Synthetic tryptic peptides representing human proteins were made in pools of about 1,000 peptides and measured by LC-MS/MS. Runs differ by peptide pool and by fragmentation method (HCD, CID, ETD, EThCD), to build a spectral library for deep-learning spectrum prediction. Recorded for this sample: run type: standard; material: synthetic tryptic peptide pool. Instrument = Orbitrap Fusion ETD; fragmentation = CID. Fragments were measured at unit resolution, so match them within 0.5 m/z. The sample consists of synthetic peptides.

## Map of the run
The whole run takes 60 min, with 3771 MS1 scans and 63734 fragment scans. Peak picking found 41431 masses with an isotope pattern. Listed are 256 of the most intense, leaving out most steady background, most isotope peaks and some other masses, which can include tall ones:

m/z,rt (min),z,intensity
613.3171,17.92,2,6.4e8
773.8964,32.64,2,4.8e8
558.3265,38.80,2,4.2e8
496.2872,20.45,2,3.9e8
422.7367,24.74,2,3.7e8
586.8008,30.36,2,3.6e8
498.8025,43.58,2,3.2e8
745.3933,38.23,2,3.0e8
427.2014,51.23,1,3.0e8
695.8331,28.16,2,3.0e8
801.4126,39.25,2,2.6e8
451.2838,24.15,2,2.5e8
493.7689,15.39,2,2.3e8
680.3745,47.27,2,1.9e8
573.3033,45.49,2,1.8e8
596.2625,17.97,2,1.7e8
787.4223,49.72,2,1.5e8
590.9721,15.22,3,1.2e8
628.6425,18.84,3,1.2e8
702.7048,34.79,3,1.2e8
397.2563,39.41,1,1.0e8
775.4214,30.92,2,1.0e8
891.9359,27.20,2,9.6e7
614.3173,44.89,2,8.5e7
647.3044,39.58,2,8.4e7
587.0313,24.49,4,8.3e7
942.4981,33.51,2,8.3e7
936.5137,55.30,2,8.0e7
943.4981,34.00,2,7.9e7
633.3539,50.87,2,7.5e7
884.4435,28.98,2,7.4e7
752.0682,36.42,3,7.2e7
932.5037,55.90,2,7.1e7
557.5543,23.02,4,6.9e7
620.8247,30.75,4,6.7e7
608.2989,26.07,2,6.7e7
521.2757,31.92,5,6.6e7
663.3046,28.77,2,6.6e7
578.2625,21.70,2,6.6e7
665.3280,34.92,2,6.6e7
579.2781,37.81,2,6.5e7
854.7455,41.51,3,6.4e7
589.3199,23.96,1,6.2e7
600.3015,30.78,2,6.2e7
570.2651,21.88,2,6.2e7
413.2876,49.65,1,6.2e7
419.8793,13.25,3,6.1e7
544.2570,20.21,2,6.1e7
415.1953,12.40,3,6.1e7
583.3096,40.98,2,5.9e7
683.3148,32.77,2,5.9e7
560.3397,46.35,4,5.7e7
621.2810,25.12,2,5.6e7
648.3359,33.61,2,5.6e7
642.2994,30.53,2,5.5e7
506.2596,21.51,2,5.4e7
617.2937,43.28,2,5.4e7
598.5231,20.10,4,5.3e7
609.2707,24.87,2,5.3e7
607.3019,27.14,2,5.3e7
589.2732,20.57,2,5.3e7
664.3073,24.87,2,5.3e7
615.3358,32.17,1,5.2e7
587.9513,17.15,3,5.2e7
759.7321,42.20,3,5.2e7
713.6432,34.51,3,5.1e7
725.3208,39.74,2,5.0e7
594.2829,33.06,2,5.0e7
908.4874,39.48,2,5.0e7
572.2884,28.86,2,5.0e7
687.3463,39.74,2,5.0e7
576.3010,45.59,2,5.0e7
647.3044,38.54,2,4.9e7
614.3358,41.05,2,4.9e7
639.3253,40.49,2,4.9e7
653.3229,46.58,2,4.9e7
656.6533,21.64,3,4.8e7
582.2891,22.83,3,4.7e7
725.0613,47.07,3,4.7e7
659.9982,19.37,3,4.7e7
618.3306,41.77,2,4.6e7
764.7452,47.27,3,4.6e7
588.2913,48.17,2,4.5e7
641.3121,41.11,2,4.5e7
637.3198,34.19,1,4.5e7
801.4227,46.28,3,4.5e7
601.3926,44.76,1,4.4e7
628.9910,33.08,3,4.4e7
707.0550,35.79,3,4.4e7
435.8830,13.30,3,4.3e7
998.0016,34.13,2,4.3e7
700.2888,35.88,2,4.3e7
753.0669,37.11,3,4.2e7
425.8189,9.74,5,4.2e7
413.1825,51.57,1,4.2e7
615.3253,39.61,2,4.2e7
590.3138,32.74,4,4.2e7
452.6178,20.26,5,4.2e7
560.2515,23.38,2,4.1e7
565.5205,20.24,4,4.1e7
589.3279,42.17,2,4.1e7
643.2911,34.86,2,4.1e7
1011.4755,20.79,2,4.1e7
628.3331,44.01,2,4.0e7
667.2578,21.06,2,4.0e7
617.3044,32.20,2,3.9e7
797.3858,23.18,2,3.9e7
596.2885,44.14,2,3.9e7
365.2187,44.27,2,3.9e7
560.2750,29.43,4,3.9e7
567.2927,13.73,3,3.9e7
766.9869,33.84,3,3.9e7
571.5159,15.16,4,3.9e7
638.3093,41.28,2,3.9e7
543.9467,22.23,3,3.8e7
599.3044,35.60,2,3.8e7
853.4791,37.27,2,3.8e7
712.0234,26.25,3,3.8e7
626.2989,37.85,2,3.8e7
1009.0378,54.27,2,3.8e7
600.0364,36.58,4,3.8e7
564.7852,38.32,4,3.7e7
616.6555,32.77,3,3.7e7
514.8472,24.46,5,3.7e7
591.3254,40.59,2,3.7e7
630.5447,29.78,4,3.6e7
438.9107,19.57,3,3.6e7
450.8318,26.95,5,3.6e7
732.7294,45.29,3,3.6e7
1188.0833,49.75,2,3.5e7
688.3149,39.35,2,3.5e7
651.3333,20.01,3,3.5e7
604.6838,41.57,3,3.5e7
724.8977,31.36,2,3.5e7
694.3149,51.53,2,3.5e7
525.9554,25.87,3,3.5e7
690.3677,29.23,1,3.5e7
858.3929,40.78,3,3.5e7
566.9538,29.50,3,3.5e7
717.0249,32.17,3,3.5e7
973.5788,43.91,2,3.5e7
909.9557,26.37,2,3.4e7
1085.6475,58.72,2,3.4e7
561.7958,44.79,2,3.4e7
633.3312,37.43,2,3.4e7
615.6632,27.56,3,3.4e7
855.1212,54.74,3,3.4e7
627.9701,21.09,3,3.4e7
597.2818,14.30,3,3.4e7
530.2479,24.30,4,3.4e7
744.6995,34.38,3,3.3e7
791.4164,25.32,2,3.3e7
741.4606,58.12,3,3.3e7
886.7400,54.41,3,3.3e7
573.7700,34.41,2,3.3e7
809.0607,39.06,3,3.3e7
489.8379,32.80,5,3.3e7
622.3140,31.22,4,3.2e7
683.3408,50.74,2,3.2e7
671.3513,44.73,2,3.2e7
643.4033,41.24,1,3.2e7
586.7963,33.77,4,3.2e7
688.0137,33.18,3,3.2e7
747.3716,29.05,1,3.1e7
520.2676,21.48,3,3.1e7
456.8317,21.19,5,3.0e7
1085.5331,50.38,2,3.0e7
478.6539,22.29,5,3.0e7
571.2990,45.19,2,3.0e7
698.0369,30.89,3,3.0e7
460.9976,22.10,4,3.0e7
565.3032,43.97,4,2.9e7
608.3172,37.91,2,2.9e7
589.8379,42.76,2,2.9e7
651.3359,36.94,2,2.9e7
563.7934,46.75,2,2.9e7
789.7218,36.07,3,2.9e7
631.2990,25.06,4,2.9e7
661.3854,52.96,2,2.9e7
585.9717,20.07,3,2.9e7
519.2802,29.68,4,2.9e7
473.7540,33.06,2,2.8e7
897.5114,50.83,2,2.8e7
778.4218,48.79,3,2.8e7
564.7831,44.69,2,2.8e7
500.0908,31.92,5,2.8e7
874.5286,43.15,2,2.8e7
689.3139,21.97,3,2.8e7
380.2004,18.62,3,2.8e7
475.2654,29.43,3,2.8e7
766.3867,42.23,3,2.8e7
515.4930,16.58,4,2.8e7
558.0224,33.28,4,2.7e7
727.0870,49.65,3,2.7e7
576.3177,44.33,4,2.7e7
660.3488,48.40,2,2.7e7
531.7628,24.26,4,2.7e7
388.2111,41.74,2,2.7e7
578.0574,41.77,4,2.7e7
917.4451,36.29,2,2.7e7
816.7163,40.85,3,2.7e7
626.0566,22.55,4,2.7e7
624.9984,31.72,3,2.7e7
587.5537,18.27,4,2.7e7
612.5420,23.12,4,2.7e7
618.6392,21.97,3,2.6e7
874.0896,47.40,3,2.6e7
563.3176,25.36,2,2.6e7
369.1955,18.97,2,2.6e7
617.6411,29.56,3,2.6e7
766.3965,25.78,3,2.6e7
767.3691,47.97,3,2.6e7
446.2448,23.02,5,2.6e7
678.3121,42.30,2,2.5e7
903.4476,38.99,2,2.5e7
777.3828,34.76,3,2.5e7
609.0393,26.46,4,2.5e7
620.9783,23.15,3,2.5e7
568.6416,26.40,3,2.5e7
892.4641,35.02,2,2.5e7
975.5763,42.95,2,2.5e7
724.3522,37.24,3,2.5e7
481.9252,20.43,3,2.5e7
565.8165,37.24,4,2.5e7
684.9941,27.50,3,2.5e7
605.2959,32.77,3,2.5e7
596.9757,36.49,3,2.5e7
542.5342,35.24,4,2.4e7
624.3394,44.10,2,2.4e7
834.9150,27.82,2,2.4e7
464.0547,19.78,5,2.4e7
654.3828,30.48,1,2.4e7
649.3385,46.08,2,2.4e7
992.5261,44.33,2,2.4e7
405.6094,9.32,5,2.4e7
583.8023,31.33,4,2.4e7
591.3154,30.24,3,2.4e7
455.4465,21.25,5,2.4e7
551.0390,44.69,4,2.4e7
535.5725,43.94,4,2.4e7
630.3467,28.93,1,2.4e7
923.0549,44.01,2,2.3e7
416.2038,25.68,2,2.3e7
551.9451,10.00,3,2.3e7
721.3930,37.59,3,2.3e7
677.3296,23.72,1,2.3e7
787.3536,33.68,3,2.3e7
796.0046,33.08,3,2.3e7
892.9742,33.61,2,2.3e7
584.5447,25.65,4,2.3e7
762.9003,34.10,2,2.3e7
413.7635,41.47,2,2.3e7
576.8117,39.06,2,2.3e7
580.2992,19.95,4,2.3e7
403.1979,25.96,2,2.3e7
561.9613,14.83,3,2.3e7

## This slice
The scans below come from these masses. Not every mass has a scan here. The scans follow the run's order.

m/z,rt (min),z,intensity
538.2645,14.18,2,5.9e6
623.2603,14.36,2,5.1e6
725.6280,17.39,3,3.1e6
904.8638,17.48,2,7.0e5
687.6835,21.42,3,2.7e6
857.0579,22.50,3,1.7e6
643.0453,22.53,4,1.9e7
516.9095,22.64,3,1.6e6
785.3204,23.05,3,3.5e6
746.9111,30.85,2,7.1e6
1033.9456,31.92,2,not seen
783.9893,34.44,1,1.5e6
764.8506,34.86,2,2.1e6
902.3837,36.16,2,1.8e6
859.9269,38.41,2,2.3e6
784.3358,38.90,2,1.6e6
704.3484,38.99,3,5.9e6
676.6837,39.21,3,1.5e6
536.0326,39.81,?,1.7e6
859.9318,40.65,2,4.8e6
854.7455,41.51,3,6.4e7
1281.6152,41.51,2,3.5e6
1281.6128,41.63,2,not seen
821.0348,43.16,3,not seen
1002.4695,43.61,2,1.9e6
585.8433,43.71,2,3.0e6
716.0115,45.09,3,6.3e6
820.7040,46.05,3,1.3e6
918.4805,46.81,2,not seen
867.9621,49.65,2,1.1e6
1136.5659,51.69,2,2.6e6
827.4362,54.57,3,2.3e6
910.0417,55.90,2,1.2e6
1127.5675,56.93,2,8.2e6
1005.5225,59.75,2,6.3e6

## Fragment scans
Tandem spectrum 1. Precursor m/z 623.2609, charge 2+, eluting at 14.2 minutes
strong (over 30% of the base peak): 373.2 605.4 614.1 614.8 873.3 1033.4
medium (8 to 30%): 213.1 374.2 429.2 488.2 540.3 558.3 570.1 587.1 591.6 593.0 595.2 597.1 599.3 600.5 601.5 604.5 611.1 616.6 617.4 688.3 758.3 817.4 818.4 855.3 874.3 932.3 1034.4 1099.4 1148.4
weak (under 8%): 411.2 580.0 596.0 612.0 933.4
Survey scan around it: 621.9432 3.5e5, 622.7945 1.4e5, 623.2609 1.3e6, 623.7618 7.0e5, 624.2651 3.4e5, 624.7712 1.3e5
Fragment assignments: [(614.1, "precursor-H2O++"), (373.2, "y3"), (873.3, "b8"), (1033.4, "y9"), (874.3, "b8 isotope"), (817.4, "y7"), (688.3, "y6"), (488.2, "y4"), (429.2, "b4"), (855.3, "b8-H2O"), (1034.4, "y9 isotope"), (932.3, "y8"), (758.3, "b7"), (558.3, "b5"), (1148.4, "y10"), (374.2, "y3 isotope"), (213.1, "b2"), (1099.4, "b10"), (599.3, "y5-H2O"), (818.4, "y7 isotope"), (540.3, "b5-H2O"), (933.4, "y8 isotope"), (411.2, "b4-H2O")]
Peptide: PDTDEAEDPEK - near certain, 99%

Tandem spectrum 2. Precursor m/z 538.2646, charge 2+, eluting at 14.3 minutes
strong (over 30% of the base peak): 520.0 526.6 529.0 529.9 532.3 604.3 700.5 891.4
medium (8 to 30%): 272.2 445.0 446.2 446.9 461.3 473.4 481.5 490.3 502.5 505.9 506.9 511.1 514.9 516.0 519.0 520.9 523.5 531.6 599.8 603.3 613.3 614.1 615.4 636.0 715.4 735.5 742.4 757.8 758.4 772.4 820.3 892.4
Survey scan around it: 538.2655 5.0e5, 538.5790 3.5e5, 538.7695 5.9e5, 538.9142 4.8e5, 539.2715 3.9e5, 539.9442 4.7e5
Fragment assignments: [(529.0, "precursor-H2O++"), (532.3, "y5"), (891.4, "y9"), (446.2, "y9++"), (820.3, "y8"), (892.4, "y9 isotope"), (603.3, "y6"), (461.3, "y4")]
Peptide: LAAGC[+57.0215]AADQAK - near certain, 99%

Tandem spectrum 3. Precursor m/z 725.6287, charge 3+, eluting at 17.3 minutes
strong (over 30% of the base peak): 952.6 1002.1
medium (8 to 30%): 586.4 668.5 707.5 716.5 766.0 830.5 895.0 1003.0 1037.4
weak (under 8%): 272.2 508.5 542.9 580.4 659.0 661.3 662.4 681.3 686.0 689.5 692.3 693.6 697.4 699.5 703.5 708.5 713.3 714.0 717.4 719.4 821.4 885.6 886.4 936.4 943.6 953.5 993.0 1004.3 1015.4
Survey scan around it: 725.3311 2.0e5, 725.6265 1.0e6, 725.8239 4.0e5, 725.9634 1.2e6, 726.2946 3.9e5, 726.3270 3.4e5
Fragment assignments: [(1002.1, "y17++"), (952.6, "y16++"), (668.5, "y17+++"), (895.0, "y15++"), (830.5, "y14++"), (766.0, "y13++"), (586.4, "y10++"), (1037.4, "y18++"), (542.9, "y9++"), (272.2, "b3"), (1004.3, "b9")]
Peptide: TAVDEEDEDSPSEC[+57.0215]HTPEK - near certain, 99%

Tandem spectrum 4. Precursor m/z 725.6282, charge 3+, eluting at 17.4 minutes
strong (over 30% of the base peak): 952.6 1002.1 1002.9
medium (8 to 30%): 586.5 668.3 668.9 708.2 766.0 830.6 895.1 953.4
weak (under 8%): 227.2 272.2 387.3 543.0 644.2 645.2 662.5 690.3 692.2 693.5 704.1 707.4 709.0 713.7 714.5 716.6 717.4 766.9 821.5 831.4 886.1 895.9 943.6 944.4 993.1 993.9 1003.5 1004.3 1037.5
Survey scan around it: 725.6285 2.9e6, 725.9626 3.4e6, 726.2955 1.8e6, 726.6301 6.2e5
The same precursor as scan 3 and at about the same time. Shared peaks include scan 3's y10++, y13++, y14++, y15++, y16++, y17++, y17+++ and y18++.
Fragment assignments: [(1002.1, "y17++"), (952.6, "y16++"), (895.1, "y15++"), (830.6, "y14++"), (668.3, "y17+++"), (766.0, "y13++"), (708.2, "y12++"), (586.5, "y10++"), (993.1, "y17-H2O++"), (1037.5, "y18++"), (543.0, "y9++"), (821.5, "y14-H2O++"), (272.2, "b3"), (692.2, "y18+++"), (387.3, "b4")]
Peptide: TAVDEEDEDSPSEC[+57.0215]HTPEK - near certain, 99%

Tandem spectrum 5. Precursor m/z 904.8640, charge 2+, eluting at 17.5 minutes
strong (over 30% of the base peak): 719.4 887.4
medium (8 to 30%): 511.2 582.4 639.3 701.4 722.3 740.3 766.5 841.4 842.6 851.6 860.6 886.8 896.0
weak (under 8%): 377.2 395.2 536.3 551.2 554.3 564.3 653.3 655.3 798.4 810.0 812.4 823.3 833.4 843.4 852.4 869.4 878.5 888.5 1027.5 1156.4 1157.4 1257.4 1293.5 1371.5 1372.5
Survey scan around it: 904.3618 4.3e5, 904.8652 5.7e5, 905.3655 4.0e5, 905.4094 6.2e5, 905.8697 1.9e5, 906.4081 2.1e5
Fragment assignments: [(896.0, "precursor-H2O++"), (766.5, "b14++"), (860.6, "b16++"), (1156.4, "b11"), (812.4, "b8"), (1257.4, "b12"), (1027.5, "b10"), (1371.5, "b13"), (653.3, "y6"), (1372.5, "b13 isotope"), (1157.4, "b11 isotope")]
Peptide: SGAAHLC[+57.0215]DSQETNC[+57.0215]STA - very likely, 90%

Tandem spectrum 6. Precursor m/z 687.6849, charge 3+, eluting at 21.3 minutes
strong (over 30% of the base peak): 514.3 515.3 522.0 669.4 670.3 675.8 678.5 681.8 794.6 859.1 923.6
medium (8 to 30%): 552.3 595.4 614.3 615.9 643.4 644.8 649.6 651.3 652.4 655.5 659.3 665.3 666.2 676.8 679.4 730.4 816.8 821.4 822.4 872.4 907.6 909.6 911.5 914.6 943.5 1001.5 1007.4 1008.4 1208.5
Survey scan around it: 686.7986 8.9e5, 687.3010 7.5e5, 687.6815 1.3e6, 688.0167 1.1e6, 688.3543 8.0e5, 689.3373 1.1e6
Fragment assignments: [(681.8, "precursor-H2O+++"), (923.6, "y17++"), (859.1, "y16++"), (522.0, "y10++"), (794.6, "y15++"), (872.4, "y8"), (943.5, "y9"), (914.6, "y17-H2O++"), (907.6, "b17++"), (595.4, "b11++")]
Peptide: SKEEETSIDVAGKPNEVTK - very likely, 90%

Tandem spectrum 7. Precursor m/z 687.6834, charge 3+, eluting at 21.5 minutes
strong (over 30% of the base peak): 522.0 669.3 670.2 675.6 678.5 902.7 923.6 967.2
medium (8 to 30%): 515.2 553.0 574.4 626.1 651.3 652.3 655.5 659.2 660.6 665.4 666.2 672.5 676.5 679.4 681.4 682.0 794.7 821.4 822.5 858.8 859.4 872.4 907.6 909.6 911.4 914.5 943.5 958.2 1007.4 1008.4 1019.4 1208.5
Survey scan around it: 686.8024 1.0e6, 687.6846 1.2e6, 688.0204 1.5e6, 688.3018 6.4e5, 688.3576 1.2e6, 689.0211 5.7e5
Same precursor as scan 6 and at about the same time. Recurring here: that scan's b17++, y8, y9, y10++, y15++, y16++ and y17++.
Fragment assignments: [(923.6, "y17++"), (522.0, "y10++"), (1019.4, "b9"), (872.4, "y8"), (958.2, "b18++"), (943.5, "y9"), (794.7, "y15++"), (858.8, "y16++"), (907.6, "b17++"), (682.0, "precursor-H2O+++")]
Peptide: SKEEETSIDVAGKPNEVTK - near certain, 99%

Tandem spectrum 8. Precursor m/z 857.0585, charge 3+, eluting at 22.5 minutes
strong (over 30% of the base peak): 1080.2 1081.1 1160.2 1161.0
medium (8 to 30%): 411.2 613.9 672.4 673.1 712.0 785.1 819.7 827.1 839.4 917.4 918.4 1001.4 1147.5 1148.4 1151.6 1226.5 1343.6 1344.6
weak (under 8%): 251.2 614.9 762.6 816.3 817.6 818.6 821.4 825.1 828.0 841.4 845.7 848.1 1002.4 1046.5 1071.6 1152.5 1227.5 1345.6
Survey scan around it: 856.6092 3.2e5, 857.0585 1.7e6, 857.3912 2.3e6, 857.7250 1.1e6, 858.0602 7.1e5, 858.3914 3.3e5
Fragment assignments: [(1080.2, "y18++"), (1160.2, "y19++"), (827.1, "b14++"), (917.4, "y7"), (712.0, "b12++"), (613.9, "b10++"), (411.2, "b3"), (1147.5, "y9"), (1343.6, "y11"), (785.1, "y13++"), (819.7, "y20+++"), (918.4, "y7 isotope"), (1344.6, "y11 isotope"), (1148.4, "y9 isotope"), (1001.4, "b8"), (672.4, "y11++"), (1226.5, "b10"), (251.2, "b2"), (1046.5, "y8"), (762.6, "b13++"), (841.4, "b7"), (1227.5, "b10 isotope"), (1002.4, "b8 isotope")]
Peptide: LHC[+57.0215]PPVHC[+57.0215]PQPVTEPQQC[+57.0215]C[+57.0215]PK - very likely, 90%

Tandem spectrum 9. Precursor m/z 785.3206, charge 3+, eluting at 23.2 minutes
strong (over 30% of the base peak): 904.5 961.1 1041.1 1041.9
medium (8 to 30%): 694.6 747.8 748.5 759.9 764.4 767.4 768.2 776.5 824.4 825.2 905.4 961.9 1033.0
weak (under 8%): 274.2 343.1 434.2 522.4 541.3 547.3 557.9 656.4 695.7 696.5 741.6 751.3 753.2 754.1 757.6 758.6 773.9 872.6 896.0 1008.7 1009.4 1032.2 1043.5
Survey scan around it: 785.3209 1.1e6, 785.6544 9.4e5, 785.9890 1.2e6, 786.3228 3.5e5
Fragment assignments: [(1041.1, "y17++"), (904.5, "y15++"), (961.1, "y16++"), (747.8, "y18+++"), (694.6, "y17+++"), (824.4, "y14++"), (759.9, "y13++"), (434.2, "b3"), (557.9, "y10++"), (522.4, "y9++"), (274.2, "b2"), (547.3, "b4"), (656.4, "b10++"), (1043.5, "y9")]
Peptide: LC[+57.0215]C[+57.0215]LC[+57.0215]EQM[+15.9949]EASC[+57.0215]QHADVAR - very likely, 90%

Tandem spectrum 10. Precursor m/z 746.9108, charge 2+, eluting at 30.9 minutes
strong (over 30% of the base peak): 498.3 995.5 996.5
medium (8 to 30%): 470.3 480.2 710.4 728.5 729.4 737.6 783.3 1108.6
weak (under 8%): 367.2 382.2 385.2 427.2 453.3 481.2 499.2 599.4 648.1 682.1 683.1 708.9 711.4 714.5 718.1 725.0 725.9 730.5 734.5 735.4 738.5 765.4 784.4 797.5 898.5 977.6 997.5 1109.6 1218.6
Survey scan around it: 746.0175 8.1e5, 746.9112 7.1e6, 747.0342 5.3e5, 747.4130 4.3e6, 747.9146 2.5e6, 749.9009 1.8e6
Fragment assignments: [(995.5, "y11"), (996.5, "y11 isotope"), (498.3, "b7"), (480.2, "b7-H2O"), (737.6, "precursor-H2O++"), (710.4, "y8"), (1108.6, "y12"), (470.3, "a7"), (783.3, "b10"), (385.2, "b6"), (1109.6, "y12 isotope"), (711.4, "y8 isotope"), (683.1, "y16++"), (499.2, "b7 isotope"), (481.2, "b7-H2O isotope"), (367.2, "b6-H2O"), (797.5, "y9"), (765.4, "b10-H2O"), (784.4, "b10 isotope"), (977.6, "y11-H2O"), (898.5, "y10")]
Peptide: GAAGGALPTSPGPALGAK - very likely, 90%

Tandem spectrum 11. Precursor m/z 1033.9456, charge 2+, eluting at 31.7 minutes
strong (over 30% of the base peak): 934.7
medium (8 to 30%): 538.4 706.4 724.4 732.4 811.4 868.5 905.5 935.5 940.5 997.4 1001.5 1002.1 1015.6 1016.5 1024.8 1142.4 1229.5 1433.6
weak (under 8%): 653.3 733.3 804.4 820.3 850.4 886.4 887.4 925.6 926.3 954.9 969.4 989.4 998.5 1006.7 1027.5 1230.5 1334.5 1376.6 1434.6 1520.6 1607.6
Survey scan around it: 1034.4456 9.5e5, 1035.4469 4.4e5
Fragment assignments: [(1229.5, "y11"), (1142.4, "y10"), (811.4, "y7"), (1433.6, "y13"), (1024.8, "precursor-H2O++"), (706.4, "y6-H2O"), (538.4, "y4"), (905.5, "y17++"), (724.4, "y6"), (940.5, "y8"), (1520.6, "y14"), (653.3, "y5"), (1230.5, "y11 isotope"), (925.6, "b10"), (989.4, "y19-H2O++"), (954.9, "y18++"), (1434.6, "y13 isotope"), (1376.6, "y12"), (1607.6, "y15"), (1027.5, "y9"), (820.3, "b9-H2O"), (804.4, "y15++")]
Peptide: ASVSDSSGFSDSESADSLYR - near certain, 99%

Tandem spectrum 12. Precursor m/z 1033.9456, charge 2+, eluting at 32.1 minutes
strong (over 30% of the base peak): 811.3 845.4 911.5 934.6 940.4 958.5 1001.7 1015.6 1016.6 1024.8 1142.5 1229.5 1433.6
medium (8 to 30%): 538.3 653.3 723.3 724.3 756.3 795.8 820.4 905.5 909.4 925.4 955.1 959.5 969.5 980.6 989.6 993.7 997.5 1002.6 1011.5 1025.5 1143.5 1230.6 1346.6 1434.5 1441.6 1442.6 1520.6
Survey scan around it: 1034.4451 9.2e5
The same precursor as scan 11 and at about the same time. Recurring here: that scan's y7, y8, y10, y11, y13, y14, y17++ and y18++.
Fragment assignments: [(1229.5, "y11"), (1024.8, "precursor-H2O++"), (1142.5, "y10"), (1433.6, "y13"), (940.4, "y8"), (811.3, "y7"), (955.1, "y18++"), (724.3, "y6"), (653.3, "y5"), (1520.6, "y14"), (989.6, "y19-H2O++"), (538.3, "y4"), (925.4, "b10"), (1230.6, "y11 isotope"), (1143.5, "y10 isotope"), (1434.5, "y13 isotope"), (905.5, "y17++"), (820.4, "b9-H2O")]
Peptide: ASVSDSSGFSDSESADSLYR - near certain, 99%

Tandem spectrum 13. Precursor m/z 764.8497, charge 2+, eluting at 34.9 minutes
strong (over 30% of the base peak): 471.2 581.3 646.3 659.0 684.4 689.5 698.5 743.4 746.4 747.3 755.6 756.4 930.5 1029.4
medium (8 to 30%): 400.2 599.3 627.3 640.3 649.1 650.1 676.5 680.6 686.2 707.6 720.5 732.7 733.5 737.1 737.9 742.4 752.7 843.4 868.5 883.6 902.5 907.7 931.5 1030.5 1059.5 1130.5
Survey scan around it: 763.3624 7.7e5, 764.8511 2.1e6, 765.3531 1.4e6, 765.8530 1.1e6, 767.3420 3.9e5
Fragment assignments: [(755.6, "precursor-H2O++"), (698.5, "b13++ or y13-H2O++"), (930.5, "y9"), (471.2, "y4"), (581.3, "b5-H2O"), (756.4, "y7"), (659.0, "y12++"), (1029.4, "y10"), (1130.5, "y11"), (599.3, "b5"), (843.4, "y8"), (1030.5, "y10 isotope"), (627.3, "y6"), (931.5, "y9 isotope"), (686.2, "b6"), (902.5, "b8"), (707.6, "y13++")]
Peptide: DPWTVSSEGVHTVD - near certain, 99%

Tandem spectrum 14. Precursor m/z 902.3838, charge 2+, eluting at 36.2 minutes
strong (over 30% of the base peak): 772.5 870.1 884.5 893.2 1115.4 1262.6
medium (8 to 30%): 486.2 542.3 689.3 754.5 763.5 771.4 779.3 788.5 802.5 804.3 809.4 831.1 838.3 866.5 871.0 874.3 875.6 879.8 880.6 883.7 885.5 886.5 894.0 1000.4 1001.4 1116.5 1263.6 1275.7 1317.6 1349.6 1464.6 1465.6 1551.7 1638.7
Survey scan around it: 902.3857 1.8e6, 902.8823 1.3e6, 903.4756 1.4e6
Fragment assignments: [(893.2, "precursor-H2O++"), (772.5, "y13++"), (1262.6, "b10"), (1115.4, "b9"), (689.3, "y6"), (1464.6, "b12"), (1551.7, "b13"), (804.3, "b6"), (1638.7, "b14"), (1000.4, "y9"), (1263.6, "b10 isotope"), (1116.5, "b9 isotope"), (1349.6, "b11"), (763.5, "y13-H2O++"), (1001.4, "y9 isotope"), (542.3, "y5"), (1465.6, "b12 isotope")]
Peptide: FIYENHPDVFSDSSM[+15.9949] - near certain, 99%

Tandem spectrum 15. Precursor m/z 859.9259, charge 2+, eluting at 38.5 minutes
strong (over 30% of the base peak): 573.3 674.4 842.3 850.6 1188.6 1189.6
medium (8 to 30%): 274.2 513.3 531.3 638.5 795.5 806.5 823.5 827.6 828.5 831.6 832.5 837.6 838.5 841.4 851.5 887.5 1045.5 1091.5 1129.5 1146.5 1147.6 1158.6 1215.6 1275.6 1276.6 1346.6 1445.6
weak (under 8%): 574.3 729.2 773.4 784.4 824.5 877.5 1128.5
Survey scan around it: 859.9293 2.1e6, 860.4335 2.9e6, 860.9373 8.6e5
Fragment assignments: [(1188.6, "y11"), (573.3, "y5"), (1189.6, "y11 isotope"), (850.6, "precursor-H2O++"), (674.4, "y6"), (1275.6, "y12"), (1146.5, "b11"), (1045.5, "b10"), (1215.6, "a12"), (832.5, "b8"), (1346.6, "y13"), (1445.6, "b14 or y14"), (887.5, "y8"), (274.2, "y2 or b2"), (531.3, "b5"), (1147.6, "b11 isotope"), (1276.6, "y12 isotope"), (638.5, "y12++"), (513.3, "b5-H2O"), (1129.5, "b11-NH3"), (1091.5, "y10"), (1128.5, "b11-H2O"), (574.3, "y5 isotope"), (773.4, "y7")]
Peptide: LC[+57.0215]VASPGFNVTPSDVR - very likely, 90%

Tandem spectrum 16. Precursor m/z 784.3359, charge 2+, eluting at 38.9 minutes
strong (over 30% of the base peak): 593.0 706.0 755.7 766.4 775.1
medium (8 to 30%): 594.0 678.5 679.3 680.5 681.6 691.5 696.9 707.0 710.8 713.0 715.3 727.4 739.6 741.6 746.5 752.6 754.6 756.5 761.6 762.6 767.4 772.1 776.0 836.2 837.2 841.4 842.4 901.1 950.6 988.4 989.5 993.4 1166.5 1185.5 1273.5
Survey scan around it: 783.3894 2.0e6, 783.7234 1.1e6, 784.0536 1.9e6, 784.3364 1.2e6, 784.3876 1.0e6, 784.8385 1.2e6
Fragment assignments: [(775.1, "precursor-H2O++"), (1273.5, "b10"), (993.4, "y7"), (715.3, "y5"), (836.2, "b7-NH3")]
Peptide: MNSELDYYEKFE - toss-up, 50%

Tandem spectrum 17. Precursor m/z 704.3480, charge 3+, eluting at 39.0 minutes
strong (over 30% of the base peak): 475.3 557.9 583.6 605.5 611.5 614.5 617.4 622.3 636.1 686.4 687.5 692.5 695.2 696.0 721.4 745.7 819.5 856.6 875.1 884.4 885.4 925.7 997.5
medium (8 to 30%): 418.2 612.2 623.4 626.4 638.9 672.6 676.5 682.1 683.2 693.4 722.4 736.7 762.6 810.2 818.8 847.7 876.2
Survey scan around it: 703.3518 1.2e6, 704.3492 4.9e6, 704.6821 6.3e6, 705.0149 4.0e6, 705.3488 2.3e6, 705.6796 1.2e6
Fragment assignments: [(622.3, "y6"), (884.4, "y8"), (614.5, "b12++"), (475.3, "y5"), (696.0, "b13++"), (745.7, "b14++"), (721.4, "y7"), (557.9, "b11++"), (885.4, "y8 isotope"), (997.5, "y9"), (847.7, "b16++"), (623.4, "y6 isotope"), (818.8, "b15++"), (722.4, "y7 isotope"), (418.2, "y4")]
Peptide: FHTSSAAIGNQLYVFGGGER - very likely, 90%

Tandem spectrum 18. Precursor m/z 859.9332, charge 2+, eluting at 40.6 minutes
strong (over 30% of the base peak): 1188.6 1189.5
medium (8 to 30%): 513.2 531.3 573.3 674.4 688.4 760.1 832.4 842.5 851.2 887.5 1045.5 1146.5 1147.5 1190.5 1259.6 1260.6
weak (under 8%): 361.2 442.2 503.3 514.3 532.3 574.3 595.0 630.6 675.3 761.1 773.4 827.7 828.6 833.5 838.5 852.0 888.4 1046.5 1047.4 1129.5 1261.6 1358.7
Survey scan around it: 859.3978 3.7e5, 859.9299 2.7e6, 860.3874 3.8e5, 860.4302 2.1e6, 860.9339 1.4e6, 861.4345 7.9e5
The same precursor as scan 15, but 2 min later. Recurring here: that scan's b8, b10, b11, y5, y6, y7, y8 and y11.
Fragment assignments: [(1188.6, "y11"), (1189.5, "y11 isotope"), (573.3, "y5"), (674.4, "y6"), (531.3, "b5"), (1146.5, "b11"), (832.4, "b8"), (851.2, "precursor-H2O++"), (1045.5, "b10"), (1147.5, "b11 isotope"), (513.2, "b5-H2O"), (887.5, "y8"), (595.0, "y11++"), (574.3, "y5 isotope"), (1046.5, "b10 isotope"), (833.5, "b8 isotope"), (675.3, "y6 isotope"), (1129.5, "b11-NH3"), (888.4, "y8 isotope"), (773.4, "y7"), (532.3, "b5 isotope"), (503.3, "a5")]
Peptide: LC[+57.0215]VASPGFNVTPSDVR - very likely, 90%

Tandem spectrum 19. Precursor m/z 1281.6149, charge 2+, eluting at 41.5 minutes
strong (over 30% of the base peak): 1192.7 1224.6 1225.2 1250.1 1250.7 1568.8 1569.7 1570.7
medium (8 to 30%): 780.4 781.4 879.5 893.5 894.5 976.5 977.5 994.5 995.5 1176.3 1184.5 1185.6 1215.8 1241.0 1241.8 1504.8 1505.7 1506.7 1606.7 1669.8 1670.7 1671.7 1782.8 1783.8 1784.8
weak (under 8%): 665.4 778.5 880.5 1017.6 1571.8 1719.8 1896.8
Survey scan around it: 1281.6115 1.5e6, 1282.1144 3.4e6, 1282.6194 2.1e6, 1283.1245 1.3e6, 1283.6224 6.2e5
Fragment assignments: [(1224.6, "y21++"), (1568.8, "y13"), (994.5, "b9"), (780.4, "b7"), (1184.5, "y9"), (1669.8, "y14"), (893.5, "b8"), (976.5, "b9-H2O"), (1782.8, "y15"), (781.4, "b7 isotope"), (894.5, "b8 isotope")]
Peptide: DPSETHILTPASEPVFYQVM[+15.9949]ER - very likely, 90%

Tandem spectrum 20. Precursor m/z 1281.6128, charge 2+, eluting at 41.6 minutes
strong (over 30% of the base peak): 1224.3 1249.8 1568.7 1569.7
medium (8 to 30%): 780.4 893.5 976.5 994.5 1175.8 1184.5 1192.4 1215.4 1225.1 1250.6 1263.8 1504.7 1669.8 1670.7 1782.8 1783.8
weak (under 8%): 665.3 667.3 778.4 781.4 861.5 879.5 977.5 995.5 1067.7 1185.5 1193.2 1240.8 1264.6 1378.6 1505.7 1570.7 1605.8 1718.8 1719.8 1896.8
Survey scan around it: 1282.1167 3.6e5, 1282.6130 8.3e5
The same precursor as scan 19 and at about the same time. The peaks in common include scan 19's b7, b8, b9, y9, y13, y14, y15 and y21++.
Fragment assignments: [(1224.3, "y21++"), (1568.7, "y13"), (1249.8, "b12"), (1569.7, "y13 isotope"), (994.5, "b9"), (1669.8, "y14"), (1782.8, "y15"), (1184.5, "y9"), (1783.8, "y15 isotope"), (893.5, "b8"), (1670.7, "y14 isotope"), (780.4, "b7"), (1175.8, "y20++"), (1250.6, "b12 isotope"), (976.5, "b9-H2O"), (995.5, "b9 isotope"), (1185.5, "y9 isotope"), (1378.6, "b13"), (861.5, "b16++"), (977.5, "b9-H2O isotope"), (781.4, "b7 isotope"), (1067.7, "y18++"), (667.3, "b6")]
Peptide: DPSETHILTPASEPVFYQVM[+15.9949]ER - very likely, 90%

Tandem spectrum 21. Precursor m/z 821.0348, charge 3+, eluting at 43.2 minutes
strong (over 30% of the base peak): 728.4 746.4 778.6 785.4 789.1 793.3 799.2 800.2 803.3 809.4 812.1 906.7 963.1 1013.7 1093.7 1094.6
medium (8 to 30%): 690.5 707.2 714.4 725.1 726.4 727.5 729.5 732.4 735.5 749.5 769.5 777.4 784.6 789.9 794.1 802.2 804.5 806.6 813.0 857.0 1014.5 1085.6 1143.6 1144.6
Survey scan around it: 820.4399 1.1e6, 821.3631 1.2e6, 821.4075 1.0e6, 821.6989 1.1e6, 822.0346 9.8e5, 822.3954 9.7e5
Fragment assignments: [(1093.7, "y19++"), (906.7, "y16++"), (1013.7, "y18++"), (799.2, "y14++"), (963.1, "y17++"), (857.0, "y15++"), (726.4, "y6")]
Peptide: DC[+57.0215]C[+57.0215]TIVDHIN[+0.9840]GATNYFFSPTK - toss-up, 60% or DC[+57.0215]C[+57.0215]TIVDHINGATN[+0.9840]YFFSPTK - long shot, 15%

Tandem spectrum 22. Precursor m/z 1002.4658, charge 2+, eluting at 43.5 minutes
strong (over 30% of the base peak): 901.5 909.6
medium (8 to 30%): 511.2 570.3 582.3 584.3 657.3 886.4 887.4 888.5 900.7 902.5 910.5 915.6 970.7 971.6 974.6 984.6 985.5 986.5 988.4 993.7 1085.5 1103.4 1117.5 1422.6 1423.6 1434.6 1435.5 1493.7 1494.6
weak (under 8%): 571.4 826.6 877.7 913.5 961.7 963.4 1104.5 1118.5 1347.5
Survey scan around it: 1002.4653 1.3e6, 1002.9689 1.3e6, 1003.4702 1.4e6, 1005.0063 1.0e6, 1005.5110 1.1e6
Fragment assignments: [(909.6, "y18++"), (901.5, "y8"), (993.7, "precursor-H2O++"), (1493.7, "y14"), (570.3, "y5"), (1422.6, "y13"), (887.4, "b10"), (1494.6, "y14 isotope"), (1423.6, "y13 isotope"), (902.5, "y8 isotope"), (1103.4, "b12"), (1434.6, "b15"), (1085.5, "b12-H2O"), (988.4, "y9"), (1435.5, "b15 isotope"), (888.5, "b10 isotope"), (657.3, "y6"), (511.2, "b6"), (1117.5, "y10"), (582.3, "b7"), (1104.5, "b12 isotope"), (571.4, "y5 isotope"), (1118.5, "y10 isotope"), (1347.5, "b14")]
Peptide: GEPAGVAGTM[+15.9949]ESPFSPGLFH - very likely, 90%

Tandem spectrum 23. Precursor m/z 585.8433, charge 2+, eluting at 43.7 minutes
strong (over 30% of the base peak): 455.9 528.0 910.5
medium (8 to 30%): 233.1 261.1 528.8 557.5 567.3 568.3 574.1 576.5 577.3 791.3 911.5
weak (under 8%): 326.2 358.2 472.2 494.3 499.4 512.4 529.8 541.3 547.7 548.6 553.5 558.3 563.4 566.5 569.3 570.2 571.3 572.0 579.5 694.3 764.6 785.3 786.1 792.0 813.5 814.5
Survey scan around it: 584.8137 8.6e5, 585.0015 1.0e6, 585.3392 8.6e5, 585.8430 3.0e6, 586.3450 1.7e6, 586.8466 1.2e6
Fragment assignments: [(455.9, "y8++ or b8++"), (910.5, "y8"), (911.5, "y8 isotope"), (261.1, "y2 or b2"), (233.1, "a2")]
Peptide: IFPIKDVPLE - near certain, 99%

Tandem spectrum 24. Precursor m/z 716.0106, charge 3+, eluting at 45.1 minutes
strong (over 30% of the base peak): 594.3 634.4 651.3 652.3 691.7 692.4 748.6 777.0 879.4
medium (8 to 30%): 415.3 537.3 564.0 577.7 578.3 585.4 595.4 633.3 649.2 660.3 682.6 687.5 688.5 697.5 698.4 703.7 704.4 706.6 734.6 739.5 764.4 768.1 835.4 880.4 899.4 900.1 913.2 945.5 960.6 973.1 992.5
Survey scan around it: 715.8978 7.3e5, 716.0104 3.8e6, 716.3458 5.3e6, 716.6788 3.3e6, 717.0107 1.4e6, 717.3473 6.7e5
Fragment assignments: [(651.3, "y6"), (748.6, "b14++"), (691.7, "b13++"), (777.0, "b15++"), (594.3, "y5"), (634.4, "b12++"), (879.4, "y8"), (652.3, "y6 isotope"), (577.7, "b11++"), (764.4, "y7"), (739.5, "b14-H2O++"), (913.2, "b18++"), (633.3, "y6-H2O"), (880.4, "y8 isotope"), (537.3, "y4"), (595.4, "y5 isotope"), (992.5, "y9")]
Peptide: PDGTEHGEFLALDLGGTNFR - very likely, 90%

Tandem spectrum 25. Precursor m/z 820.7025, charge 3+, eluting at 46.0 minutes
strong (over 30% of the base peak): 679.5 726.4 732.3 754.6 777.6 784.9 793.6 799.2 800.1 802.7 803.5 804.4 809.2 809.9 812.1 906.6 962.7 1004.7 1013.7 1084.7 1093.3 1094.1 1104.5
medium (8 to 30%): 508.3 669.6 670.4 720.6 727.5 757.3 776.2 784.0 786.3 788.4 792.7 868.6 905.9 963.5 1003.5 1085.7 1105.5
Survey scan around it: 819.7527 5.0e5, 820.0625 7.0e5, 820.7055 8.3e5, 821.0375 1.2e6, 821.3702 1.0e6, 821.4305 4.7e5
Fragment assignments: [(1093.3, "y19++"), (726.4, "y6"), (799.2, "y14++"), (1104.5, "y9"), (962.7, "y17++"), (786.3, "b14++"), (720.6, "b13-H2O++"), (905.9, "y16++"), (1105.5, "y9 isotope"), (727.5, "y6 isotope"), (1003.5, "y8")]
Peptide: DC[+57.0215]C[+57.0215]TIVDHINGATNYFFSPTK - very likely, 90%

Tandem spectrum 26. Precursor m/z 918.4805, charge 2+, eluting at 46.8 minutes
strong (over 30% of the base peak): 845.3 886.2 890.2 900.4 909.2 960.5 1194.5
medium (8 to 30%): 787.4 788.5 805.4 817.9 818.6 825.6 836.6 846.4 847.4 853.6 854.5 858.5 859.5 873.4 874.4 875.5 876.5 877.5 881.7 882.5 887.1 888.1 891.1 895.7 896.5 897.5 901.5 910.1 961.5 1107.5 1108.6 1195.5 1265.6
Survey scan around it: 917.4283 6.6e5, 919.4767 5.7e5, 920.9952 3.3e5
Fragment assignments: [(960.5, "y9"), (909.2, "precursor-H2O++"), (1194.5, "y11"), (1107.5, "y10"), (961.5, "y9 isotope"), (1265.6, "y12"), (876.5, "b8"), (1195.5, "y11 isotope"), (805.4, "y15++"), (858.5, "b8-H2O"), (1108.6, "y10 isotope"), (877.5, "b8 isotope")]
Peptide: ILVNMASFPEC[+57.0215]TAAAIK - very likely, 90%

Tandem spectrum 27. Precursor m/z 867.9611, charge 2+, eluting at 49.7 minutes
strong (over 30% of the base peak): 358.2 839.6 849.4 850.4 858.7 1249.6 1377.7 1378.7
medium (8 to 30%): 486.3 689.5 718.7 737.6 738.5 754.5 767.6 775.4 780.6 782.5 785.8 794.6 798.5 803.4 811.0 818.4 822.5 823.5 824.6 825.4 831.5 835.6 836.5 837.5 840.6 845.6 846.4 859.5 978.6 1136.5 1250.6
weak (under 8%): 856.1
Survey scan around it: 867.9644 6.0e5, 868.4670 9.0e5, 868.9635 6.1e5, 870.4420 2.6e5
Fragment assignments: [(1377.7, "b14"), (1378.7, "b14 isotope"), (858.7, "precursor-H2O++"), (358.2, "y3"), (1249.6, "b13"), (794.6, "b16++"), (1250.6, "b13 isotope"), (689.5, "b14++"), (486.3, "y4"), (823.5, "y9-H2O"), (1136.5, "b12"), (978.6, "y10")]
Peptide: LSWASLVHGGGALQPIE - near certain, 99%

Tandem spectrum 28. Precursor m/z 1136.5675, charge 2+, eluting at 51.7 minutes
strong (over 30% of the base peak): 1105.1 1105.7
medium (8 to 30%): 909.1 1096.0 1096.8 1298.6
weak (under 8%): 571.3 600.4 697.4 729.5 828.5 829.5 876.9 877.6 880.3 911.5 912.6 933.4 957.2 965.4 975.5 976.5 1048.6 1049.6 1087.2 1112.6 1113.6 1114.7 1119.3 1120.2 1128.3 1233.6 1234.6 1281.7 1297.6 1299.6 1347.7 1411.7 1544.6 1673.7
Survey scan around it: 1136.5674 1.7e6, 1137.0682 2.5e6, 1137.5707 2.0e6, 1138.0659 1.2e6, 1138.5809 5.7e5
Fragment assignments: [(1112.6, "y9"), (729.5, "y6"), (828.5, "y7"), (600.4, "y5"), (697.4, "b8-H2O"), (571.3, "b6"), (829.5, "y7 isotope")]
Peptide: C[+39.9949]TVIGGSGFLGQHM[+15.9949]VEQLLAR - long shot, 35%

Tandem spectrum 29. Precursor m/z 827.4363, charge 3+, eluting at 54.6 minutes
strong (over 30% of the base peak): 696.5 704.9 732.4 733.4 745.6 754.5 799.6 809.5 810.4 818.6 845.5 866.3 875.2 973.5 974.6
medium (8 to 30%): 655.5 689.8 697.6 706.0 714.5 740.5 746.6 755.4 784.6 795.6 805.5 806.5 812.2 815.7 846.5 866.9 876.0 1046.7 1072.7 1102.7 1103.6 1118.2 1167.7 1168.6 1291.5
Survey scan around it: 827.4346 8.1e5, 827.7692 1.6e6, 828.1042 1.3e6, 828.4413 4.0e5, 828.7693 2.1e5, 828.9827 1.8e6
Fragment assignments: [(732.4, "y6"), (809.5, "b14-H2O++"), (875.2, "b15++"), (818.6, "b14++"), (973.5, "y8"), (754.5, "b13++"), (845.5, "y7"), (733.4, "y6 isotope"), (704.9, "b12++"), (974.6, "y8 isotope"), (655.5, "b11++"), (1072.7, "y9"), (846.5, "y7 isotope"), (1118.2, "b19++")]
Peptide: FLGENYVHYGEVVQLPLEFVK - very likely, 90%

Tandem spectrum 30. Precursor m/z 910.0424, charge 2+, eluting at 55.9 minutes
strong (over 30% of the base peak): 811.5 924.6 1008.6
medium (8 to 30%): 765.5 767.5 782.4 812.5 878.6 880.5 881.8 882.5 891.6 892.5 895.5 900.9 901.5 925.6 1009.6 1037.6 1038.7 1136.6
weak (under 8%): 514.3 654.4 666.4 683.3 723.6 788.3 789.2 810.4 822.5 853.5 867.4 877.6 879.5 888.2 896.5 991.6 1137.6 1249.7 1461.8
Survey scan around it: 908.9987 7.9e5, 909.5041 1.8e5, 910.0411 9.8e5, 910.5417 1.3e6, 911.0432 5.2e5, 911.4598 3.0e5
Fragment assignments: [(811.5, "y7"), (924.6, "y8"), (1008.6, "b9"), (1037.6, "y9"), (812.5, "y7 isotope"), (900.9, "precursor-H2O++"), (1136.6, "y10"), (895.5, "b8"), (782.4, "b7"), (765.5, "b7-NH3"), (1009.6, "b9 isotope"), (925.6, "y8 isotope"), (1038.7, "y9 isotope"), (991.6, "b9-NH3"), (1137.6, "y10 isotope"), (1249.7, "y11"), (1461.8, "b13"), (683.3, "b6"), (896.5, "b8 isotope"), (877.6, "b8-H2O"), (514.3, "y4"), (810.4, "y14++"), (666.4, "b6-NH3")]
Peptide: QALQEIVILPSLRPEL - near certain, 99%

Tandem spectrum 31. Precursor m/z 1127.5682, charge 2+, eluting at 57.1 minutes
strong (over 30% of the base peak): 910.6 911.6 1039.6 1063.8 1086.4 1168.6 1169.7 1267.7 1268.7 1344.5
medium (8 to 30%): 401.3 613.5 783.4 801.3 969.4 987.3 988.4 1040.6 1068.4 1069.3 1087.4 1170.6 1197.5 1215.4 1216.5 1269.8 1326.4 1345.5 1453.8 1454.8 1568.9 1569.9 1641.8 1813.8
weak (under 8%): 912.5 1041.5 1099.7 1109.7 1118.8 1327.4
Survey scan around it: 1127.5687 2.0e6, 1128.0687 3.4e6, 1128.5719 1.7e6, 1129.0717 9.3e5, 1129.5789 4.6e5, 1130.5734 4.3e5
Fragment assignments: none made
Peptide: no peptide assigned

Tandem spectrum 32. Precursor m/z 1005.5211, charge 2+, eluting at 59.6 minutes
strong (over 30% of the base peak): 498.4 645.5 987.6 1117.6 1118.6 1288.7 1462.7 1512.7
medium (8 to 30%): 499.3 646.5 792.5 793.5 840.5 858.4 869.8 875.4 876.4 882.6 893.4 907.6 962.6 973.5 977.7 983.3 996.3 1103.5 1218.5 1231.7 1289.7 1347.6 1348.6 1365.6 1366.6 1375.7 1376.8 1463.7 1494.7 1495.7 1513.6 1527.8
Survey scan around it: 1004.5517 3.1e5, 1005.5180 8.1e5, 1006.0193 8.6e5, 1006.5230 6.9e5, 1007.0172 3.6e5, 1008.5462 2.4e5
Fragment assignments: [(1117.6, "y9"), (498.4, "y4"), (645.5, "y5"), (1512.7, "b14"), (1462.7, "y13"), (1118.6, "y9 isotope"), (1288.7, "y11"), (907.6, "y7"), (792.5, "y6"), (893.4, "b9"), (1365.6, "b13"), (1375.7, "y12"), (875.4, "b9-H2O"), (1231.7, "y10"), (1513.6, "b14 isotope"), (1494.7, "b14-H2O"), (882.6, "y16++"), (1289.7, "y11 isotope"), (1218.5, "b12"), (646.5, "y5 isotope"), (1347.6, "b13-H2O"), (973.5, "b10-NH3"), (1463.7, "y13 isotope"), (1366.6, "b13 isotope"), (1376.8, "y12 isotope"), (499.3, "y4 isotope"), (1103.5, "b11"), (793.5, "y6 isotope")]
Peptide: FVETASSGNPLDFFPILR - near certain, 99%

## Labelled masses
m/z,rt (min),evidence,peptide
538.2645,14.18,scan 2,LAAGC[+57.0215]AADQAK
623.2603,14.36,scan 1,PDTDEAEDPEK
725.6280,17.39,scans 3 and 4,TAVDEEDEDSPSEC[+57.0215]HTPEK
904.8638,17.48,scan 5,SGAAHLC[+57.0215]DSQETNC[+57.0215]STA
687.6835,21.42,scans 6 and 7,SKEEETSIDVAGKPNEVTK
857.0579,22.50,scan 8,LHC[+57.0215]PPVHC[+57.0215]PQPVTEPQQC[+57.0215]C[+57.0215]PK
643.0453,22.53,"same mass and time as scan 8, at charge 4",LHC[+57.0215]PPVHC[+57.0215]PQPVTEPQQC[+57.0215]C[+57.0215]PK
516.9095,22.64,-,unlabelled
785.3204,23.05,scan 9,LC[+57.0215]C[+57.0215]LC[+57.0215]EQM[+15.9949]EASC[+57.0215]QHADVAR
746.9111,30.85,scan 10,GAAGGALPTSPGPALGAK
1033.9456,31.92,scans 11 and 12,ASVSDSSGFSDSESADSLYR
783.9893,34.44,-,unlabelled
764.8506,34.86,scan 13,DPWTVSSEGVHTVD
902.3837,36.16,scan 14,FIYENHPDVFSDSSM[+15.9949]
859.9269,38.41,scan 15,LC[+57.0215]VASPGFNVTPSDVR
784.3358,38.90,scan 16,MNSELDYYEKFE (uncertain)
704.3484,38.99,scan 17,FHTSSAAIGNQLYVFGGGER
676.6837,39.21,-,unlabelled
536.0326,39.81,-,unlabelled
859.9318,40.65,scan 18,LC[+57.0215]VASPGFNVTPSDVR
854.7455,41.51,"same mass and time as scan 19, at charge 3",DPSETHILTPASEPVFYQVM[+15.9949]ER
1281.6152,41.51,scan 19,DPSETHILTPASEPVFYQVM[+15.9949]ER
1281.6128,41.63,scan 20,DPSETHILTPASEPVFYQVM[+15.9949]ER
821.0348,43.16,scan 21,DC[+57.0215]C[+57.0215]TIVDHIN[+0.9840]GATNYFFSPTK (uncertain)
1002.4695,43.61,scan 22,GEPAGVAGTM[+15.9949]ESPFSPGLFH
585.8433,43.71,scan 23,IFPIKDVPLE
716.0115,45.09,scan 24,PDGTEHGEFLALDLGGTNFR
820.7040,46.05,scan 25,DC[+57.0215]C[+57.0215]TIVDHINGATNYFFSPTK
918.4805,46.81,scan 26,ILVNMASFPEC[+57.0215]TAAAIK
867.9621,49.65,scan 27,LSWASLVHGGGALQPIE
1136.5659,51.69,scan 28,C[+39.9949]TVIGGSGFLGQHM[+15.9949]VEQLLAR (only a guess)
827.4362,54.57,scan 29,FLGENYVHYGEVVQLPLEFVK
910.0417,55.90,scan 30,QALQEIVILPSLRPEL
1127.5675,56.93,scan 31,unlabelled
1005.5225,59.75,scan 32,FVETASSGNPLDFFPILR